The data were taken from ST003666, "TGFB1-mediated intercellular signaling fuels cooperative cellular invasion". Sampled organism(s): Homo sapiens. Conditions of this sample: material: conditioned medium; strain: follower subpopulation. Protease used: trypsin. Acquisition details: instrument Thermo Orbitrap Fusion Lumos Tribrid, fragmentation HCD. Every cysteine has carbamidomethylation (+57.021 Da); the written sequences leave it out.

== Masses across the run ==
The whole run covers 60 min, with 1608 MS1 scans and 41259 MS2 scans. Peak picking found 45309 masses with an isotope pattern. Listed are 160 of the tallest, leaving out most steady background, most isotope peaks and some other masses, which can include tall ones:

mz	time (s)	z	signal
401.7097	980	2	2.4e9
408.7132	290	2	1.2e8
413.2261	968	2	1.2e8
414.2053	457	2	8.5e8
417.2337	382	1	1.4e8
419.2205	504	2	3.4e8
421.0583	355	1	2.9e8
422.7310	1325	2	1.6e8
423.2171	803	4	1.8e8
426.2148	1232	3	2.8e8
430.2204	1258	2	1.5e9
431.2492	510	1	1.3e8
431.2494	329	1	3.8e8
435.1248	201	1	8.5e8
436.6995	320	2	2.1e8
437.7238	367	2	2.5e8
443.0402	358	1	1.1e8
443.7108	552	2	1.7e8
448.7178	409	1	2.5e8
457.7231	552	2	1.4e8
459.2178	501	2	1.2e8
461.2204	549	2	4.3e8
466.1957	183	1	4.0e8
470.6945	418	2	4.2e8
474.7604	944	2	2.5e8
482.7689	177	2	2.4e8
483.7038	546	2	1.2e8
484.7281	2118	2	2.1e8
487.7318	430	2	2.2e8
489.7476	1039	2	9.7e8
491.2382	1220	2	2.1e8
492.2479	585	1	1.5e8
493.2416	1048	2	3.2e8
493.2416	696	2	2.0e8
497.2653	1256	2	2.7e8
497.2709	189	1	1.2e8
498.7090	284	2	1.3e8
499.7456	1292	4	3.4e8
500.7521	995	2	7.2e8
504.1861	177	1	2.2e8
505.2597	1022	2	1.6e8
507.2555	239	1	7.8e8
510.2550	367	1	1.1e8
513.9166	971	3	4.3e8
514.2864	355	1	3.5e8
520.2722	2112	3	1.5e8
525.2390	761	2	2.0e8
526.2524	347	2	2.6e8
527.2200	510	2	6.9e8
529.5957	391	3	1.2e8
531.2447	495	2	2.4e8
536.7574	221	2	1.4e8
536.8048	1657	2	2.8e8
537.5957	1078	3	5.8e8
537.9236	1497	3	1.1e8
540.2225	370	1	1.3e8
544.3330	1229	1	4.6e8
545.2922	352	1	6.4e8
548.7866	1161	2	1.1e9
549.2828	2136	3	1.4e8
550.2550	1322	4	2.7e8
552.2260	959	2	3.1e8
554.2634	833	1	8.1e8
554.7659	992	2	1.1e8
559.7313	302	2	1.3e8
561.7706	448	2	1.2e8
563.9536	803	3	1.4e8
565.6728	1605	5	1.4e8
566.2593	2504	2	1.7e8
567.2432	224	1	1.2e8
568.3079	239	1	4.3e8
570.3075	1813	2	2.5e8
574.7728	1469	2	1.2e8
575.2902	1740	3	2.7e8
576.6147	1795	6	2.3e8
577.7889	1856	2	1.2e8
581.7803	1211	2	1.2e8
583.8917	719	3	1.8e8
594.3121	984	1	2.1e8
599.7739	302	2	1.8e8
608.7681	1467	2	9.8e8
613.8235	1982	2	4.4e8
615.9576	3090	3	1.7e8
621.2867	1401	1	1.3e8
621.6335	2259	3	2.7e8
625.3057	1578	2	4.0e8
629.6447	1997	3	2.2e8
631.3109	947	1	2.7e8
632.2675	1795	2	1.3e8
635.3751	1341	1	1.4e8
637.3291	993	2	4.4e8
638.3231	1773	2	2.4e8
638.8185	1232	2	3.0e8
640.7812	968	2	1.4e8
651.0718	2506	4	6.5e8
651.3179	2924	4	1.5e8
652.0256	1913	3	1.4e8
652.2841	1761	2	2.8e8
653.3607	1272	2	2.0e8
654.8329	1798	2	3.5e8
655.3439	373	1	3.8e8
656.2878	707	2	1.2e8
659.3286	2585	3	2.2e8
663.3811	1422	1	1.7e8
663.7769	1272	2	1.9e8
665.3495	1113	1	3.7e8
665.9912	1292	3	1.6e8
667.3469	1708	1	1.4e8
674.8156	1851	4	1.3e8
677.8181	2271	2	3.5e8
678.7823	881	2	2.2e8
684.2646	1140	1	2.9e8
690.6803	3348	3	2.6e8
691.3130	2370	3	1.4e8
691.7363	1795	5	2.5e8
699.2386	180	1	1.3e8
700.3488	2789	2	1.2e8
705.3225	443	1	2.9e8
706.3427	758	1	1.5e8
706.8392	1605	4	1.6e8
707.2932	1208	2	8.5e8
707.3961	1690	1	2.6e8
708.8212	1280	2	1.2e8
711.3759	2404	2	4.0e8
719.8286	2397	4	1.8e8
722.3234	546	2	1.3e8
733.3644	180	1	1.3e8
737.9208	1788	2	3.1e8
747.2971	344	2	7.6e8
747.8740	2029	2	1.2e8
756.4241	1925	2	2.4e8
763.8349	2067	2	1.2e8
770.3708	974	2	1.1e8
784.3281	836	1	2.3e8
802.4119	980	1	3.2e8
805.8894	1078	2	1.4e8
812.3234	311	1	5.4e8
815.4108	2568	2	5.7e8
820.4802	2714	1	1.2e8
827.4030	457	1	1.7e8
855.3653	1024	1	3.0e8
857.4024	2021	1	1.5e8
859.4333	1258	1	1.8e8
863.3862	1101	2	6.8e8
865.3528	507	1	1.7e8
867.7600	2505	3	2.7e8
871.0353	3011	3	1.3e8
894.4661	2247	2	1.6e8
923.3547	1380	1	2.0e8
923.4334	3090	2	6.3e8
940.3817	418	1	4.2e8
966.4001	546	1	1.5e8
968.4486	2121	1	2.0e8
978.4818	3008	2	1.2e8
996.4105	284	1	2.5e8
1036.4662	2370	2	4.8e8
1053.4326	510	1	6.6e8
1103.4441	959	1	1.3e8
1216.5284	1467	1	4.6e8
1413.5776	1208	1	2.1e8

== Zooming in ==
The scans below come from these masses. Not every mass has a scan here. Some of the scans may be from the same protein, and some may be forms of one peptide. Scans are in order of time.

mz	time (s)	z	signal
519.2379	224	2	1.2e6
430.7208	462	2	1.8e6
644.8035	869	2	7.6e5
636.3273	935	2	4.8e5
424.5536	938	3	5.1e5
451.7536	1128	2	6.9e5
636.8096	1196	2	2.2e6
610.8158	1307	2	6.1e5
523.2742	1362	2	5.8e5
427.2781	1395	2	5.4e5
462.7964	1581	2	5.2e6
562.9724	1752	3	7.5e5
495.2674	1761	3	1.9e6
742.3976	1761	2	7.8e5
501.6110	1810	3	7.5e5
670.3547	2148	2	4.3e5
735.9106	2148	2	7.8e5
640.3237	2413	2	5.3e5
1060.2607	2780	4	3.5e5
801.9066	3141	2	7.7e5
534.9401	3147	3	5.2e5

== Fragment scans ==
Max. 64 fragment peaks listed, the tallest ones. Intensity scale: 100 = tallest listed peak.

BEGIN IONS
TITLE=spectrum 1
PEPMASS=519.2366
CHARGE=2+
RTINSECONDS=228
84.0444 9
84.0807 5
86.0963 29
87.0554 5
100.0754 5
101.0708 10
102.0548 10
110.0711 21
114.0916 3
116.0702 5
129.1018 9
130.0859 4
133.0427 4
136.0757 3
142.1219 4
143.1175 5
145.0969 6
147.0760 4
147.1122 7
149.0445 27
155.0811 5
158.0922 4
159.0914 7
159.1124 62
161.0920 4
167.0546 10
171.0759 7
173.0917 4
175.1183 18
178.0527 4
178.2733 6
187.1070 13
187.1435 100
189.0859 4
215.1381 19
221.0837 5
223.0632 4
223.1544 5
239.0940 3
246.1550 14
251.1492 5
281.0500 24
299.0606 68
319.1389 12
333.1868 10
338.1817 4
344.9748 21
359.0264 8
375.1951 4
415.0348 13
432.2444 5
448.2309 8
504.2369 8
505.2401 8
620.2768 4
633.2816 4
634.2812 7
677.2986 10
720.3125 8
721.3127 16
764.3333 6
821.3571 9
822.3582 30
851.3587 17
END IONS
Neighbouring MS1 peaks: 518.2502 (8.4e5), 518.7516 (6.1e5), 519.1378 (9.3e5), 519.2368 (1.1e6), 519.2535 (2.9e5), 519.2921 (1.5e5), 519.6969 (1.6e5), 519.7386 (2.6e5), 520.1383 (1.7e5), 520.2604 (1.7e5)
Best hit: SVSSGGDCIR - 90%
Protein: Laminin subunit alpha-2 (LAMA2, P24043)
Fragment assignments:
y1: 175.1183
y3: 448.2309
y5: 620.2768
y6: 677.2986
y7: 764.3333
y8: 851.3587
b2: 187.1070
y1-NH3: 158.0922
a2: 159.1124
immonium L/I: 86.0963
immonium C(cam): 133.0427

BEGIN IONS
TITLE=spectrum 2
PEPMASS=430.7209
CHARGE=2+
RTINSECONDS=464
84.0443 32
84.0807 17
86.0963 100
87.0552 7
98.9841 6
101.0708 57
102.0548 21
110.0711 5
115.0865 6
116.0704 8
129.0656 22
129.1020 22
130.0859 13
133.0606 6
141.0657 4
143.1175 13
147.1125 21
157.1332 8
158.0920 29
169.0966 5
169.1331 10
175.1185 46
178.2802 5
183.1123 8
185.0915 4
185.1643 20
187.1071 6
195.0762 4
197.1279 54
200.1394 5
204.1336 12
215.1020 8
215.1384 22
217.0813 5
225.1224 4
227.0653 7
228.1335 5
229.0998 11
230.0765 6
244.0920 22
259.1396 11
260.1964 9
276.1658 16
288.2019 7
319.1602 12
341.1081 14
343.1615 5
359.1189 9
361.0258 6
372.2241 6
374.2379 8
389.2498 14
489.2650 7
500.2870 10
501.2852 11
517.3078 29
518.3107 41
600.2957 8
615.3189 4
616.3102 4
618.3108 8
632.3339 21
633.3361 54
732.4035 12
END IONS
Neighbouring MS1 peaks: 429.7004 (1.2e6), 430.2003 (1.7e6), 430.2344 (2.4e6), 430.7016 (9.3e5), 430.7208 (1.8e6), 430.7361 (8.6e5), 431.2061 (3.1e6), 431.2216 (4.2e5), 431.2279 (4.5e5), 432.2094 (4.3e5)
Best hit: ELEDNLK - 90%
Protein: Laminin subunit alpha-2 (LAMA2, P24043)
Fragment assignments:
y1: 147.1125
y2: 260.1964
y3: 374.2379
y4: 489.2650
y5: 618.3108
y1-H2O: 129.1020
y1-NH3: 130.0859
y5-H2O: 600.2957
b2-H2O: 225.1224
a1: 102.0548
a2: 215.1384
EDN-H2O internal: 341.1081
DNL internal: 343.1615
EDN internal: 359.1189
immonium E-H2O: 84.0443
immonium K-NH3: 84.0807
immonium L/I: 86.0963
immonium N: 87.0552

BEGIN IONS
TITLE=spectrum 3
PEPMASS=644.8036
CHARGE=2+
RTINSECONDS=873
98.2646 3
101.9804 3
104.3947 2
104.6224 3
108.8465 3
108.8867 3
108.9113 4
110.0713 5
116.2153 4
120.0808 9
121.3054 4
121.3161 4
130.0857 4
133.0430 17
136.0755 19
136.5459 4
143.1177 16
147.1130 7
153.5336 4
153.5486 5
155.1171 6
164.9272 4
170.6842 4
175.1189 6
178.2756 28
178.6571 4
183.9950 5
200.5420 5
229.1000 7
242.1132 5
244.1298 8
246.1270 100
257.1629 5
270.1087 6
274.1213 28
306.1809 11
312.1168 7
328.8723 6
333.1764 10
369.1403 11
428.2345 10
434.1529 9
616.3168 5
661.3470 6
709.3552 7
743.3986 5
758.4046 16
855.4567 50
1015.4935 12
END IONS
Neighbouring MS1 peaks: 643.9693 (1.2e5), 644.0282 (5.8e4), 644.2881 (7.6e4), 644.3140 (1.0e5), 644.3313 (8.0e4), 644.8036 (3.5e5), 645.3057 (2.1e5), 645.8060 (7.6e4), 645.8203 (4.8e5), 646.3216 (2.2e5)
Best hit: CICPPNTIGEK - 99%
Protein: Laminin subunit alpha-2 (LAMA2, P24043)
Fragment assignments:
y1: 147.1130
y3: 333.1764
y6: 661.3470
y7: 758.4046
y8: 855.4567
y8++: 428.2345
y9: 1015.4935
b2: 274.1213
b3: 434.1529
y1-NH3: 130.0857
a1: 133.0430
a2: 246.1270

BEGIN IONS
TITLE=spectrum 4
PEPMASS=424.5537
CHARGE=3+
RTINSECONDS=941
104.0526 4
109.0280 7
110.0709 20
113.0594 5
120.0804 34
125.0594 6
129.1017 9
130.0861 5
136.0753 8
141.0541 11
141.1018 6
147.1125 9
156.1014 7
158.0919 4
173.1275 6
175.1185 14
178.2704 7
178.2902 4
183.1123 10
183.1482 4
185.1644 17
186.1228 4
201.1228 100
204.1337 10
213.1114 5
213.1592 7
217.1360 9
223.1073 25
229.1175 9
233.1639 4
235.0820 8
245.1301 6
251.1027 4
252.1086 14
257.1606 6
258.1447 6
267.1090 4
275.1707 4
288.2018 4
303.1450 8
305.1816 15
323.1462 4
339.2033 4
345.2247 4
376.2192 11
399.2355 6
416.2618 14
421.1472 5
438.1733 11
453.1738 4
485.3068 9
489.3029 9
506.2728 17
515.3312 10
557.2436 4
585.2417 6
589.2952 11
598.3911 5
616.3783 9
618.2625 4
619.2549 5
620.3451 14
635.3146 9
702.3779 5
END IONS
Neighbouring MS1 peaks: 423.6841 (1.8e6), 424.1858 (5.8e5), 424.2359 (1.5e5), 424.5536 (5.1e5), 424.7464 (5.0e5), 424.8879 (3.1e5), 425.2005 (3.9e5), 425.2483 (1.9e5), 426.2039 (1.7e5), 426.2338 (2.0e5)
Best hit: NHADFATVQLR - 99%
Protein: Laminin subunit alpha-2 (LAMA2, P24043)
Fragment assignments:
y1: 175.1185
y2: 288.2018
y3: 416.2618
y4: 515.3312
y5: 616.3783
b2: 252.1086
b3: 323.1462
b4: 438.1733
b5: 585.2417
y1-NH3: 158.0919
y3-NH3: 399.2355
b2-NH3: 235.0820
b4-NH3: 421.1472
a5: 557.2436
immonium H: 110.0709
immonium F: 120.0804

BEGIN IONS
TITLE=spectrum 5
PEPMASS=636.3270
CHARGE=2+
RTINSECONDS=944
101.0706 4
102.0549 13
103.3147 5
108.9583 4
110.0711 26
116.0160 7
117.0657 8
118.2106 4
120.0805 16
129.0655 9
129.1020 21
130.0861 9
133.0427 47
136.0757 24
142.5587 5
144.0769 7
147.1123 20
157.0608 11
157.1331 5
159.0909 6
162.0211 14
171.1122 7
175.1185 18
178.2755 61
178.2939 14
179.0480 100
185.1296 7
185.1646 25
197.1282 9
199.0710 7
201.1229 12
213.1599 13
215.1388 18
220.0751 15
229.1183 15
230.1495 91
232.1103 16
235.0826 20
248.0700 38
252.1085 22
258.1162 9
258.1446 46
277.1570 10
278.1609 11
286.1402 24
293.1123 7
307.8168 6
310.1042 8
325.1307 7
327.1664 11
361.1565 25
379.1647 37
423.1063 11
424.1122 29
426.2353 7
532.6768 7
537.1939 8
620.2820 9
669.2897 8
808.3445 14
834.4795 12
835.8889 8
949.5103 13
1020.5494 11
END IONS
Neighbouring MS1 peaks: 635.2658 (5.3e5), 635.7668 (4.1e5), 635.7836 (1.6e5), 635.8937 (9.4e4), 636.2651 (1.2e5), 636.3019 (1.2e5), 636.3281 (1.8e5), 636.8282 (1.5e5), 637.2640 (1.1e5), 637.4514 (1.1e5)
Best hit: NHADFATVQLR - 75%
Protein: Laminin subunit alpha-2 (LAMA2, P24043), if the peptide is right
Fragment assignments:
y1: 175.1185
y7: 834.4795
y8: 949.5103
y9: 1020.5494
b2: 252.1085
b7++: 379.1647
b2-NH3: 235.0826
immonium Q: 101.0706
immonium H: 110.0711
immonium F: 120.0805

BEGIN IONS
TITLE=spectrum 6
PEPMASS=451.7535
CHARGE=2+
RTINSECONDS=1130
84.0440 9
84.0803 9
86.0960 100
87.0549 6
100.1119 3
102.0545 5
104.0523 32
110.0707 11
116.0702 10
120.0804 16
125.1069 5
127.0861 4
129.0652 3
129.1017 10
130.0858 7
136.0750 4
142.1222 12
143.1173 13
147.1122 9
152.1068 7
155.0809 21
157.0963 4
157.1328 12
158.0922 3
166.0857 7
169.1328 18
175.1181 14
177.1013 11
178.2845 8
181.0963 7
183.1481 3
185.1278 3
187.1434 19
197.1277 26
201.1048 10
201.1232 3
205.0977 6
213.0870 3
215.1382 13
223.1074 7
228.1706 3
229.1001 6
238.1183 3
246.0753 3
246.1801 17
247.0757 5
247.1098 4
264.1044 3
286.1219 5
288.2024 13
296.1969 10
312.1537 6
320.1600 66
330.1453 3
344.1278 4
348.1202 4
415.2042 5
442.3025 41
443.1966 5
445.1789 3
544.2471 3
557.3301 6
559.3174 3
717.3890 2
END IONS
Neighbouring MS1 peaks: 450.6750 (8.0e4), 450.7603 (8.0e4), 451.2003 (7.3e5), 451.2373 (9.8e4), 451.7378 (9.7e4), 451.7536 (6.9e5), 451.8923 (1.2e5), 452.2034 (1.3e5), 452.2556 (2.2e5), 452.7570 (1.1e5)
Best hit: LTMDPVVK - 98%
Protein: Heat shock 70 kDa protein 4 (HSPA4, P34932)
Fragment assignments:
y1: 147.1122
y2: 246.1801
y4: 442.3025
y5: 557.3301
b2: 215.1382
y1-H2O: 129.1017
y1-NH3: 130.0858
y2-H2O: 228.1706
b2-H2O: 197.1277
b4-H2O: 443.1966
a2: 187.1434
PVV internal: 296.1969
DPV internal: 312.1537
MDP internal: 344.1278
TMD internal: 348.1202
immonium K-NH3: 84.0803
immonium L/I: 86.0960
immonium M: 104.0523

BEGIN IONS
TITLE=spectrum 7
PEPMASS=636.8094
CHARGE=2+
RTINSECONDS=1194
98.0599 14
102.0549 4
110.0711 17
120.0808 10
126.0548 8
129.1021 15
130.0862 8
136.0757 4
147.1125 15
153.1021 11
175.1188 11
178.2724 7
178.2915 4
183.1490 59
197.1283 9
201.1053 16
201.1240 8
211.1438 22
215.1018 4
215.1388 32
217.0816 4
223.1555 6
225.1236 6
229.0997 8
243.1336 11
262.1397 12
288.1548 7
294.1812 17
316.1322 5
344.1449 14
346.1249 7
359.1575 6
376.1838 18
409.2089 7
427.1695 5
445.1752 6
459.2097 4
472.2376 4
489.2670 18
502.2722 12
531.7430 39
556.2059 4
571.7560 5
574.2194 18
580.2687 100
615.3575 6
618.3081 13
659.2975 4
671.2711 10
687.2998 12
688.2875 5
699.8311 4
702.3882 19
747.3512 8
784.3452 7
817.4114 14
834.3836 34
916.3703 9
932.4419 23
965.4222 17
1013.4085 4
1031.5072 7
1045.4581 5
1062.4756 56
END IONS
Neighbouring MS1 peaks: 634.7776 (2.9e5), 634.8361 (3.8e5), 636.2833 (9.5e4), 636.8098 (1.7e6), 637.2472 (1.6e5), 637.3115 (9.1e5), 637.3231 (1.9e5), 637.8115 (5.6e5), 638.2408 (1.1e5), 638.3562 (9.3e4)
Best hit: LPPMSEELNDK - 99%
Protein: Laminin subunit alpha-2 (LAMA2, P24043)
Fragment assignments:
y1: 147.1125
y2: 262.1397
y3: 376.1838
y4: 489.2670
y5: 618.3081
y6: 747.3512
y7: 834.3836
y8: 965.4222
y9: 1062.4756
y9++: 531.7430
y10++: 580.2687
b2: 211.1438
y1-H2O: 129.1021
y1-NH3: 130.0862
y3-NH3: 359.1575
y4-NH3: 472.2376
y9-NH3: 1045.4581
y10-NH3++: 571.7560
a2: 183.1490
PM-CO internal: 201.1053
EL-CO internal: 215.1388
SE internal: 217.0816
EL-H2O internal: 225.1236
PM internal: 229.0997
EL internal: 243.1336
PMS internal: 316.1322
SEE internal: 346.1249
PMSE internal: 445.1752
SEEL internal: 459.2097
PMSEE internal: 574.2194
PPMSEE internal: 671.2711
PMSEEL internal: 687.2998
immonium E: 102.0549

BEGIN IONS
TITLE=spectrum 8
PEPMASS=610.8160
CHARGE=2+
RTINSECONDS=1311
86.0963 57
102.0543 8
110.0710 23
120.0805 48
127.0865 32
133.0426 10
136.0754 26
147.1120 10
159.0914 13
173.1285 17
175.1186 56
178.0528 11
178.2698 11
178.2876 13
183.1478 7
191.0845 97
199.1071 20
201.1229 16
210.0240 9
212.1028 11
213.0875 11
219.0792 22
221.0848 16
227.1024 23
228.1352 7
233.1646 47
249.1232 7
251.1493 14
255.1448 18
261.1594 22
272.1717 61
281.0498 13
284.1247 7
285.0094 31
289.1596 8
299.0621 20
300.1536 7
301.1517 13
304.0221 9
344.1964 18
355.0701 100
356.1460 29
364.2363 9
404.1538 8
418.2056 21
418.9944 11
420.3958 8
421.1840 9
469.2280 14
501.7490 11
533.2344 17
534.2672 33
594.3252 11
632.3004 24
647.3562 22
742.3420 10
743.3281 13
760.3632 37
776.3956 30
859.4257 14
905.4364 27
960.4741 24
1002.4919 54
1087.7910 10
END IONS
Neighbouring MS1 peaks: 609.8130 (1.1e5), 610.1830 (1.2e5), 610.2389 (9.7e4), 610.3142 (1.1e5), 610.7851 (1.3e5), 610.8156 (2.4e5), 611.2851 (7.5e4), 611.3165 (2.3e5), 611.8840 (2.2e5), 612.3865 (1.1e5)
Best hit: IFTVQVDENR - 99%
Protein: Laminin subunit alpha-2 (LAMA2, P24043)
Fragment assignments:
y1: 175.1186
y2: 289.1596
y3: 418.2056
y4: 533.2344
y5: 632.3004
y6: 760.3632
y7: 859.4257
y8: 960.4741
b2: 261.1594
y6-H2O: 742.3420
y6-NH3: 743.3281
b3-H2O: 344.1964
a2: 233.1646
immonium L/I: 86.0963
immonium E: 102.0543
immonium F: 120.0805

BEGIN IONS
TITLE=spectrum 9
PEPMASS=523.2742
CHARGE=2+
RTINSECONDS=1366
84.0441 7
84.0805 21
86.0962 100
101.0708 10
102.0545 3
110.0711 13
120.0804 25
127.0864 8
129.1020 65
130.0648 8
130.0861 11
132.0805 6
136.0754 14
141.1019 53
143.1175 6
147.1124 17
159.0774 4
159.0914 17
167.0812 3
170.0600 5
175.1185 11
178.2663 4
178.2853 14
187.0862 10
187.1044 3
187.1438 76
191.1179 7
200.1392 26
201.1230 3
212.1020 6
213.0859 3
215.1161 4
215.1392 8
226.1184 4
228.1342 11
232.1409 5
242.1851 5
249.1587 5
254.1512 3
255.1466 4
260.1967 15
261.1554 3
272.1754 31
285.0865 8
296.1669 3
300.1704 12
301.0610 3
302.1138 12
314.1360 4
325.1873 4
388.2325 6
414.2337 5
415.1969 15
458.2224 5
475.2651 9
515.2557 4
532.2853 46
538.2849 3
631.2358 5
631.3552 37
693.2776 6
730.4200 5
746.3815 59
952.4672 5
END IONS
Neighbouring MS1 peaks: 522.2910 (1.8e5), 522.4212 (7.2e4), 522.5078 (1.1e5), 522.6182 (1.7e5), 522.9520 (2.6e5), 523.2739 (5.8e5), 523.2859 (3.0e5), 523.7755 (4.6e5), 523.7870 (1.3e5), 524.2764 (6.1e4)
Best hit: LWDVGSGVGR - 99%
Protein: Laminin subunit alpha-2 (LAMA2, P24043)
Fragment assignments:
y1: 175.1185
y2: 232.1409
y4: 388.2325
y5: 475.2651
y6: 532.2853
y7: 631.3552
y8: 746.3815
b2: 300.1704
b3: 415.1969
y2-NH3: 215.1161
y6-NH3: 515.2557
y9-NH3++: 458.2224
a2: 272.1754
immonium L/I: 86.0962
immonium W: 159.0914

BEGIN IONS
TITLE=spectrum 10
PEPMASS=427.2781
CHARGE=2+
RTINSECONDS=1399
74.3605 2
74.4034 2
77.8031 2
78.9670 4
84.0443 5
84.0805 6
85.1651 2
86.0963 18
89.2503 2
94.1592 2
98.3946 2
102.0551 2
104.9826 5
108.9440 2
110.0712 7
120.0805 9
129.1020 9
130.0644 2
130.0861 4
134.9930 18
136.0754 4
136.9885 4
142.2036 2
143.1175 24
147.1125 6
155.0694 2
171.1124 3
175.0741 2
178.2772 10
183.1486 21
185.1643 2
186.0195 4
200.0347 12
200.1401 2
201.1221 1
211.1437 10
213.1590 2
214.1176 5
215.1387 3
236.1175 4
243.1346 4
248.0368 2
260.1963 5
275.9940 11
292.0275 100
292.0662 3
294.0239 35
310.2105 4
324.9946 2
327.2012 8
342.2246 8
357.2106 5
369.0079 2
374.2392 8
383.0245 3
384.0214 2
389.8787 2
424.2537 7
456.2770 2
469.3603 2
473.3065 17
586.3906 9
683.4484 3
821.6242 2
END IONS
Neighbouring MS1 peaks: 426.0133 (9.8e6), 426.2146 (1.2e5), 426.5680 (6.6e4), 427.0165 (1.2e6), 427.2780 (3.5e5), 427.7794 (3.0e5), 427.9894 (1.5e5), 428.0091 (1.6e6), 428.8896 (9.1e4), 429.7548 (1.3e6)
Best hit: AVPIVNLK - 99%
Protein: Collagen alpha-1(XVIII) chain (COL18A1, P39060)
Fragment assignments:
y1: 147.1125
y2: 260.1963
y3: 374.2392
y4: 473.3065
y5: 586.3906
y6: 683.4484
y6++: 342.2246
b2: 171.1124
y1-H2O: 129.1020
y1-NH3: 130.0861
y3-NH3: 357.2106
y4-NH3: 456.2770
a2: 143.1175
VPI internal: 310.2105
IVN internal: 327.2012
PIVN internal: 424.2537
immonium K-NH3: 84.0805
immonium L/I: 86.0963

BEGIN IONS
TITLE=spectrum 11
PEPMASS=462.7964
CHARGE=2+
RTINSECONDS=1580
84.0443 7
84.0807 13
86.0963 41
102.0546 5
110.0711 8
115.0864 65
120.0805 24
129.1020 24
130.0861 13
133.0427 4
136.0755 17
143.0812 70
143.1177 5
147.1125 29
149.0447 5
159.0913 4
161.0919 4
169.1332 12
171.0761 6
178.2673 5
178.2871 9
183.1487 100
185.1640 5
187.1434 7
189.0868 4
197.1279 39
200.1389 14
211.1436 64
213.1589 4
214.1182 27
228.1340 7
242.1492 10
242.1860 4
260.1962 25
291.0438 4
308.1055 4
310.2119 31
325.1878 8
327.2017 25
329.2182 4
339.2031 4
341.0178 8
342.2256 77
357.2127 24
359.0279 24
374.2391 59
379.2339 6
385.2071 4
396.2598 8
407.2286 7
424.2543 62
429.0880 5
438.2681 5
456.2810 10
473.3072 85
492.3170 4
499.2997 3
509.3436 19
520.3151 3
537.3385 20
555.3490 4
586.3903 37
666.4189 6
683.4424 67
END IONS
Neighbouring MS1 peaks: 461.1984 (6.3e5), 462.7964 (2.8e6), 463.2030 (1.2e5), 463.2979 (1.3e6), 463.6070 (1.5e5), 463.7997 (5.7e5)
Against scan 10, the neutral mass is about 71.04 Da heavier. Recurring here: that scan's y1, y2, y3, y4, y5, y6 and y6++. Moved by the same mass: scan 10's b2 to 242.1492 (b3 here).
Best hit: AAVPIVNLK - 99%
Protein: Collagen alpha-1(XVIII) chain (COL18A1, P39060)
Fragment assignments:
y1: 147.1125
y2: 260.1962
y3: 374.2391
y4: 473.3072
y5: 586.3903
y6: 683.4424
y6++: 342.2256
b2: 143.0812
b3: 242.1492
b4: 339.2031
y1-H2O: 129.1020
y1-NH3: 130.0861
y2-H2O: 242.1860
y3-NH3: 357.2127
y4-NH3: 456.2810
y6-NH3: 666.4189
a2: 115.0864
VP-CO internal: 169.1332
PI-CO internal: 183.1487
IV-CO internal: 185.1640
VP internal: 197.1279
NL-CO internal: 200.1389
PI internal: 211.1436
IV internal: 213.1589
VN internal: 214.1182
NL internal: 228.1340
VPI internal: 310.2119
IVN internal: 327.2017
PIVN internal: 424.2543
PIVNL internal: 537.3385
immonium K-NH3: 84.0807
immonium L/I: 86.0963

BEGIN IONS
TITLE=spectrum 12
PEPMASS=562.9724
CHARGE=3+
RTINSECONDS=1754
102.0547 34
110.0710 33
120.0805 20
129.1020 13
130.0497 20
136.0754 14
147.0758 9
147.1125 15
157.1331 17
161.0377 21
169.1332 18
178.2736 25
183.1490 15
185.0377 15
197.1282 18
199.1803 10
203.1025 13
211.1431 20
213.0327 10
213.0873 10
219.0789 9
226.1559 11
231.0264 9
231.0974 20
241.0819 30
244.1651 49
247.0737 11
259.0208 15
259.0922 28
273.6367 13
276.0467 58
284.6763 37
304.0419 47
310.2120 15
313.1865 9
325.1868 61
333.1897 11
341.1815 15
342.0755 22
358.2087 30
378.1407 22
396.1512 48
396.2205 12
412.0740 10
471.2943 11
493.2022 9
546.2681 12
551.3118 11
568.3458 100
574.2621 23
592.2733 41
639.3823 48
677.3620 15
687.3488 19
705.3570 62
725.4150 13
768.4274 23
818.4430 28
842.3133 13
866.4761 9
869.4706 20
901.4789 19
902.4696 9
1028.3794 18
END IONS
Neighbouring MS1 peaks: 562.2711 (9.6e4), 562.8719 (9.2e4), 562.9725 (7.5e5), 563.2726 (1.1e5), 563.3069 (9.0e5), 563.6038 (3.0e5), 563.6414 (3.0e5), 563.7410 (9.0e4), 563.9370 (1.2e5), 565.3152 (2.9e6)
Best hit: EEHPVLLTEAPLNPK - 99%
Protein: Actin, cytoplasmic 2 (ACTG1, P63261) (or a close relative)
Fragment assignments:
y1: 147.1125
y2: 244.1651
y3: 358.2087
y4: 471.2943
y5: 568.3458
y5++: 284.6763
y6: 639.3823
y7: 768.4274
y8: 869.4706
b2: 259.0922
b3: 396.1512
b4: 493.2022
b5: 592.2733
b6: 705.3570
b7: 818.4430
y1-H2O: 129.1020
y2-H2O: 226.1559
y3-NH3: 341.1815
b2-H2O: 241.0819
b3-H2O: 378.1407
b5-H2O: 574.2621
b6-H2O: 687.3488
b8-H2O: 901.4789
a1: 102.0547
a2: 231.0974
a6: 677.3620
PV-CO internal: 169.1332
PL-CO internal: 183.1490
PV internal: 197.1282
PL internal: 211.1431
PVL internal: 310.2120
PLN internal: 325.1868
immonium H: 110.0710

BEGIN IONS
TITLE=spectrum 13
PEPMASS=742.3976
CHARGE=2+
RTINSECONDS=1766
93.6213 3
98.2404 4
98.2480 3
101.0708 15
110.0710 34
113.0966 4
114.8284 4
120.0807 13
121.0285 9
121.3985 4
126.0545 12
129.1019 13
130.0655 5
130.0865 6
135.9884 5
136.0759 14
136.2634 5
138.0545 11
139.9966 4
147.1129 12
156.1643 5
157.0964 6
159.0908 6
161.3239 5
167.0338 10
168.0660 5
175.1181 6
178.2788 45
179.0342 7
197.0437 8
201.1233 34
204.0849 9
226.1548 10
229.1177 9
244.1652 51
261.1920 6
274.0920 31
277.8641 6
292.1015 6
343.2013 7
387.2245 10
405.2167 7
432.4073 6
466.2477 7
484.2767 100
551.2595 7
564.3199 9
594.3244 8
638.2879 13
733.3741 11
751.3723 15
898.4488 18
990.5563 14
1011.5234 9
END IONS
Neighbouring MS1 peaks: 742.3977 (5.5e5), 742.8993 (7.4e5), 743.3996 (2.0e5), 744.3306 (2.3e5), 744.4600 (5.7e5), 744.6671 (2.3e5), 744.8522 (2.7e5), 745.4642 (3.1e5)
Best hit: DLQHGSLFLQTPK - 99%
Protein: L-lactate dehydrogenase B chain (LDHB, P07195)
Fragment assignments:
y1: 147.1129
y2: 244.1652
y9: 990.5563
y10++: 564.3199
b2: 229.1177
b5: 551.2595
b6: 638.2879
b7: 751.3723
b8: 898.4488
b9: 1011.5234
y1-H2O: 129.1019
y1-NH3: 130.0865
y2-H2O: 226.1548
a2: 201.1233
immonium Q: 101.0708
immonium H: 110.0710
immonium F: 120.0807

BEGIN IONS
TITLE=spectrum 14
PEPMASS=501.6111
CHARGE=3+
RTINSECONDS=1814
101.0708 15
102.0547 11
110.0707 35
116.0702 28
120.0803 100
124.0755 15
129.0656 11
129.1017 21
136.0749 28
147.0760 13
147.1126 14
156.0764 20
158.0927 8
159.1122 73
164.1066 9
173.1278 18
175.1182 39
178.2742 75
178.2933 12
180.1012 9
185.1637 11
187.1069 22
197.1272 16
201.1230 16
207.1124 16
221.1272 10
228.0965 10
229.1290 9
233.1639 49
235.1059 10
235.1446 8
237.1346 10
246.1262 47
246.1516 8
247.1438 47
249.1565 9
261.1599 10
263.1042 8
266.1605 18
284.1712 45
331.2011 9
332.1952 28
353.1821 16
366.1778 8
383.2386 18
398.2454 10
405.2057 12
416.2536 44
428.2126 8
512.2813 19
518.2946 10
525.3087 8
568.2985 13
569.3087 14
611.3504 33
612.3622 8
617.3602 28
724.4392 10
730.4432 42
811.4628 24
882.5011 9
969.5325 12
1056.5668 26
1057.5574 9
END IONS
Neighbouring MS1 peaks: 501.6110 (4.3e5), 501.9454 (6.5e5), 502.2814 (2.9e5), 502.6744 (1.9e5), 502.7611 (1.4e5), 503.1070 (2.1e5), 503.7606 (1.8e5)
Best hit: IFSVSSASLVEVHK - 99%
Protein: Heat shock 70 kDa protein 4 (HSPA4, P34932)
Fragment assignments:
y1: 147.1126
y2: 284.1712
y3: 383.2386
y4: 512.2813
y5: 611.3504
y6: 724.4392
y7: 811.4628
y8: 882.5011
y9: 969.5325
y10: 1056.5668
b2: 261.1599
y1-H2O: 129.1017
y2-H2O: 266.1605
y11-H2O++: 569.3087
a2: 233.1639
EVH internal: 366.1778
immonium E: 102.0547
immonium H: 110.0707
immonium F: 120.0803

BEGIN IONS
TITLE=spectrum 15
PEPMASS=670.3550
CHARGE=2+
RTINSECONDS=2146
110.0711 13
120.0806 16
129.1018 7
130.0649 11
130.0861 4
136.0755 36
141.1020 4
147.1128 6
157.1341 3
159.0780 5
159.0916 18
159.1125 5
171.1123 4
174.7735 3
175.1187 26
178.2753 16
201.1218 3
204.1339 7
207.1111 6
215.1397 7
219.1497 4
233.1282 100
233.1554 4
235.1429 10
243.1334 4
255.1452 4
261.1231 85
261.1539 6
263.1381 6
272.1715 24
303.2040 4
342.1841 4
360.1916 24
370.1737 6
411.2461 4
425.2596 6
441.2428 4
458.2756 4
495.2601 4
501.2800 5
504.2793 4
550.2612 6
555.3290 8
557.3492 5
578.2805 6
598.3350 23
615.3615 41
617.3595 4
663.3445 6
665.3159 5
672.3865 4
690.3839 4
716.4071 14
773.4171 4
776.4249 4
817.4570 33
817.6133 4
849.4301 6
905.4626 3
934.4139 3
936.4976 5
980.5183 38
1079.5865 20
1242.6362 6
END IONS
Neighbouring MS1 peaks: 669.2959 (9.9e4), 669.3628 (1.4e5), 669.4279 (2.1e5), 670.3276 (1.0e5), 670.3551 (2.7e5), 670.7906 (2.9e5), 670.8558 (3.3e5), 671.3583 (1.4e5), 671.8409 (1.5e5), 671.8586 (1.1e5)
Best hit: PYVYTTPPFVR - 99%
Protein: Alpha-mannosidase 2 (MAN2A1, Q16706)
Fragment assignments:
y1: 175.1187
y5: 615.3615
y6: 716.4071
y7: 817.4570
y8: 980.5183
y9: 1079.5865
b2: 261.1231
b3: 360.1916
y4-NH3: 501.2800
y5-NH3: 598.3350
b3-H2O: 342.1841
a2: 233.1282
YV-CO internal: 235.1429
YV internal: 263.1381
immonium F: 120.0806
immonium Y: 136.0755

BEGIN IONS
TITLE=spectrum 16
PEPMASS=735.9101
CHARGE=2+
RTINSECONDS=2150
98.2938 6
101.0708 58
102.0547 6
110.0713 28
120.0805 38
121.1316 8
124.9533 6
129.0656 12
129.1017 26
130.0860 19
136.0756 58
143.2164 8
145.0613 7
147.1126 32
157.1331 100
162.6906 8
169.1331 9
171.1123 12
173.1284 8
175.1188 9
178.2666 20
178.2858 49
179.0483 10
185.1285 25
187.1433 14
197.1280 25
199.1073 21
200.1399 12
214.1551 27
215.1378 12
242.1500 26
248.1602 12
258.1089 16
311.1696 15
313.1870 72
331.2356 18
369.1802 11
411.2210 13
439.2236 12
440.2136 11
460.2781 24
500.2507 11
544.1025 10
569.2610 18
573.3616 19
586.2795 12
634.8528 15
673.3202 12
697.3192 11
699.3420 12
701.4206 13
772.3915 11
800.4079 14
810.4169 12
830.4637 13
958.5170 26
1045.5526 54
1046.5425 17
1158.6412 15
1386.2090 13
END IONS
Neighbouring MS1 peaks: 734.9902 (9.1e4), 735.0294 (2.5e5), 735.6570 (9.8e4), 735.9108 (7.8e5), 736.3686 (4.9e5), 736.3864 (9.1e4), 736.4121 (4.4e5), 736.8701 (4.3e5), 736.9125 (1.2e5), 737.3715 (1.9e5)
Best hit: AIQLSGAEQLEALK - 99%
Protein: COP9 signalosome complex subunit 4 (COPS4, Q9BT78)
Fragment assignments:
y1: 147.1126
y3: 331.2356
y4: 460.2781
y5: 573.3616
y6: 701.4206
y7: 830.4637
y9: 958.5170
y10: 1045.5526
y11: 1158.6412
b2: 185.1285
b3: 313.1870
y1-H2O: 129.1017
y1-NH3: 130.0860
y12-H2O++: 634.8528
a2: 157.1331
GAE internal: 258.1089
immonium Q: 101.0708
immonium E: 102.0547

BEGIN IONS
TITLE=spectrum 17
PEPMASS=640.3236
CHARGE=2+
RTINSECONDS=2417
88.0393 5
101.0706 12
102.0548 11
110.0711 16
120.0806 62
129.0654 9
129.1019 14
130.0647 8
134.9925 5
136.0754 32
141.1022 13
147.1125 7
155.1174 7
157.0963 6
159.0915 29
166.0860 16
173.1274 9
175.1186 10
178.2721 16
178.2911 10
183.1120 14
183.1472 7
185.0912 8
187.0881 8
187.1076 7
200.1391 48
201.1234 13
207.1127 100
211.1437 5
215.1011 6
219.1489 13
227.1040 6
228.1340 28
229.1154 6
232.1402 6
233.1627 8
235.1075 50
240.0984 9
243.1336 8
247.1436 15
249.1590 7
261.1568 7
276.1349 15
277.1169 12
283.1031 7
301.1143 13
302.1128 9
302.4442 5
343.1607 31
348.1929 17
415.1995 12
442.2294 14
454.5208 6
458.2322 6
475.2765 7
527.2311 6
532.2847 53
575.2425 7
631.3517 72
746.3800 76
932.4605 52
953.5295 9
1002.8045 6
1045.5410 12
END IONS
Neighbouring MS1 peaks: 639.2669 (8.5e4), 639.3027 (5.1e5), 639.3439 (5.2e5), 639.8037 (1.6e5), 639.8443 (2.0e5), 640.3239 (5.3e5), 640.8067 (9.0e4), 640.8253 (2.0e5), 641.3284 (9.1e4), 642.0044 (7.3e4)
Against scan 9, the neutral mass is about 234.10 Da heavier. Shared peaks include scan 9's y1, y2, y6, y7 and y8.
Best hit: SFLWDVGSGVGR - 99%
Protein: Laminin subunit alpha-2 (LAMA2, P24043)
Fragment assignments:
y1: 175.1186
y2: 232.1402
y6: 532.2847
y7: 631.3517
y8: 746.3800
y9: 932.4605
y10: 1045.5410
b2: 235.1075
b3: 348.1929
y5-NH3: 458.2322
a2: 207.1127
VG-CO internal: 129.1019
VG internal: 157.0963
DV-CO internal: 187.1076
DV internal: 215.1011
WD internal: 302.1128
LWD internal: 415.1995
immonium D: 88.0393
immonium F: 120.0806
immonium W: 159.0915

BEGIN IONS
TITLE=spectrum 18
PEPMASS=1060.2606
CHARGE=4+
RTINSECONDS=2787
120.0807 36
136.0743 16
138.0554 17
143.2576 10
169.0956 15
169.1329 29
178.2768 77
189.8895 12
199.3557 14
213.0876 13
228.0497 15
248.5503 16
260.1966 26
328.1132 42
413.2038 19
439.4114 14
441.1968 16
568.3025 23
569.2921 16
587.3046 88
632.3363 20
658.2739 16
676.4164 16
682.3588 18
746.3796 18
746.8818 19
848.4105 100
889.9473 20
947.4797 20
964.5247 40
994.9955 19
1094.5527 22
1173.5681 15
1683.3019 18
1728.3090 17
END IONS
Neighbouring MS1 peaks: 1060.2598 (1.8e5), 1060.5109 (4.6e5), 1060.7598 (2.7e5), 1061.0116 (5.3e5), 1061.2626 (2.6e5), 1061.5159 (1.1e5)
Best hit: HRIELTVDGNQVEAQSPNPASTSADTNDPVFVGGFPDDLK - 90%
Protein: Laminin subunit alpha-2 (LAMA2, P24043)
Fragment assignments:
y2: 260.1966
y5: 587.3046
y8: 848.4105
y9: 947.4797
y10: 1094.5527
b8: 964.5247
b10++: 568.3025
b11++: 632.3363
b13++: 746.3796
b18++: 994.9955
y5-H2O: 569.2921
y23-H2O++: 1173.5681
PA internal: 169.0956
DP internal: 213.0876
PDD internal: 328.1132
PDDL internal: 441.1968
immonium F: 120.0807
b13++ 13C: 746.8818

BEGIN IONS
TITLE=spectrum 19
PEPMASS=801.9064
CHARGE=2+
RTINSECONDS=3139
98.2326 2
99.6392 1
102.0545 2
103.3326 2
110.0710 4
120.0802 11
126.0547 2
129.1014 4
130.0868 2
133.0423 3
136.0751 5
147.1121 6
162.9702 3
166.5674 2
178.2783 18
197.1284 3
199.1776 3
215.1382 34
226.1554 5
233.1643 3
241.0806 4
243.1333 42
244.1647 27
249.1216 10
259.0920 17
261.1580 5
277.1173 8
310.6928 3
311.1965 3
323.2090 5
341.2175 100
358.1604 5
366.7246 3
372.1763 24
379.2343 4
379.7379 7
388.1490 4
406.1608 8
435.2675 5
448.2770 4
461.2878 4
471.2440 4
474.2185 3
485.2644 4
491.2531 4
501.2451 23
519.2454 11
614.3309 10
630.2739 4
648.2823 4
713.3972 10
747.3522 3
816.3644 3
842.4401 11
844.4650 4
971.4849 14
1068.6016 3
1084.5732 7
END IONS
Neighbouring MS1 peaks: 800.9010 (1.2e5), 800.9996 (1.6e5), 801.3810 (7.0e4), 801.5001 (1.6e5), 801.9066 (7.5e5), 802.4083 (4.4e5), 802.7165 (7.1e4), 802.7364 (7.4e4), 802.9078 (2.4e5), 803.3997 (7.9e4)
Best hit: IEEFLEEVLCPPK - 99%
Protein: Chloride intracellular channel protein 4 (CLIC4, Q9Y696)
Fragment assignments:
y1: 147.1121
y2: 244.1647
y3: 341.2175
y4: 501.2451
y5: 614.3309
y6: 713.3972
y7: 842.4401
y8: 971.4849
y9: 1084.5732
b2: 243.1333
b3: 372.1763
b4: 519.2454
y1-H2O: 129.1014
y1-NH3: 130.0868
y2-H2O: 226.1554
y3-H2O: 323.2090
a2: 215.1382
FL-CO internal: 233.1643
EE-H2O internal: 241.0806
EF-CO internal: 249.1216
EE internal: 259.0920
FL internal: 261.1580
EF internal: 277.1173
EEV internal: 358.1604
EEF-H2O internal: 388.1490
EEF internal: 406.1608
LEEV internal: 471.2440
immonium E: 102.0545
immonium F: 120.0802
immonium C(cam): 133.0423

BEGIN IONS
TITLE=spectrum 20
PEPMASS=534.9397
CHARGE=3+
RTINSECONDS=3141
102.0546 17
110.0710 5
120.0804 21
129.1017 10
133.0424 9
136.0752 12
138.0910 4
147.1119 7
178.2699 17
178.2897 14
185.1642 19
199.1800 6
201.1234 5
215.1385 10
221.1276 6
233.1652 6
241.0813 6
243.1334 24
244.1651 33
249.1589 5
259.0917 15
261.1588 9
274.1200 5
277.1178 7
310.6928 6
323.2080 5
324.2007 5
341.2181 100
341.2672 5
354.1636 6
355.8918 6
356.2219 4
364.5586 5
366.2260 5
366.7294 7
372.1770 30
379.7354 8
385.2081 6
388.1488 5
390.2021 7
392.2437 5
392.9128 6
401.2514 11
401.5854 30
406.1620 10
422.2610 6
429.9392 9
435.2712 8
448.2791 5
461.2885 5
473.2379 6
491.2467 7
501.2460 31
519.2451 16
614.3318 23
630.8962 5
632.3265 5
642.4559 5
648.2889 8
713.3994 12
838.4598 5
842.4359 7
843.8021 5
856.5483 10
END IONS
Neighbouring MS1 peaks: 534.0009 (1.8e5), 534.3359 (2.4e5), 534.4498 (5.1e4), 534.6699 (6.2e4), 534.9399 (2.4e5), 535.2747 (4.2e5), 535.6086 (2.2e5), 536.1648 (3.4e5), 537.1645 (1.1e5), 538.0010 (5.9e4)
Same neutral mass as scan 19, in a different charge state and at about the same time. Shared peaks include scan 19's b4, y1, y2, y3, y4, y5, y6 and y7.
Best hit: IEEFLEEVLCPPK - 99%
Protein: Chloride intracellular channel protein 4 (CLIC4, Q9Y696)
Fragment assignments:
y1: 147.1119
y2: 244.1651
y3: 341.2181
y4: 501.2460
y5: 614.3318
y6: 713.3994
y7: 842.4359
b2: 243.1334
b3: 372.1770
b4: 519.2451
b5: 632.3265
y1-H2O: 129.1017
y3-H2O: 323.2080
b3-H2O: 354.1636
a2: 215.1385
a4: 491.2467
FL-CO internal: 233.1652
EE-H2O internal: 241.0813
EE internal: 259.0917
FL internal: 261.1588
LC internal: 274.1200
EF internal: 277.1178
EEF-H2O internal: 388.1488
EFL internal: 390.2021
EEF internal: 406.1620
immonium E: 102.0546
immonium F: 120.0804
immonium C(cam): 133.0424

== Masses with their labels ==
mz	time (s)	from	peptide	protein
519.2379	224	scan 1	SVSSGGDCIR	LAMA2
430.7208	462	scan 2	ELEDNLK	LAMA2
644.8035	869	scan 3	CICPPNTIGEK	LAMA2
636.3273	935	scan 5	NHADFATVQLR (uncertain)	LAMA2, if the peptide is right
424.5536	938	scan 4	NHADFATVQLR	LAMA2
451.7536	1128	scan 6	LTMDPVVK	HSPA4
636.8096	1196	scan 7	LPPMSEELNDK	LAMA2
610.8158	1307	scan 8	IFTVQVDENR	LAMA2
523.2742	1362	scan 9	LWDVGSGVGR	LAMA2
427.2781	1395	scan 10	AVPIVNLK	COL18A1
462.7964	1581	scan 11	AAVPIVNLK	COL18A1
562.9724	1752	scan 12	EEHPVLLTEAPLNPK	ACTG1 (or a close relative)
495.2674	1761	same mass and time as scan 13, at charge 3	DLQHGSLFLQTPK	LDHB
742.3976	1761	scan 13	DLQHGSLFLQTPK	LDHB
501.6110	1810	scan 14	IFSVSSASLVEVHK	HSPA4
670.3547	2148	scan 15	PYVYTTPPFVR	MAN2A1
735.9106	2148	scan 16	AIQLSGAEQLEALK	COPS4
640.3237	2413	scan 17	SFLWDVGSGVGR	LAMA2
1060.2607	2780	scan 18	HRIELTVDGNQVEAQSPNPASTSADTNDPVFVGGFPDDLK	LAMA2
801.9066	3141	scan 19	IEEFLEEVLCPPK	CLIC4
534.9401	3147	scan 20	IEEFLEEVLCPPK	CLIC4

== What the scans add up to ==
- Scans 1, 2, 3, 4, 7, 8, 9, 17 and 18: 9 peptides of Laminin subunit alpha-2 (LAMA2, P24043). These scans cover residues 1030-1040, 1863-1873, 2118-2124, 2147-2156, 2205-2216, 2634-2643, 2809-2819 and 3035-3074 of its 3122 residues. Scan 5 may belong here too.
- Scans 6 and 14: 2 peptides of Heat shock 70 kDa protein 4 (HSPA4, P34932). These scans cover residues 489-502 and 757-764 of its 840 residues.
- Scans 10 and 11: 2 peptides of Collagen alpha-1(XVIII) chain (COL18A1, P39060). These scans cover residues 1638-1646 of its 1754 residues.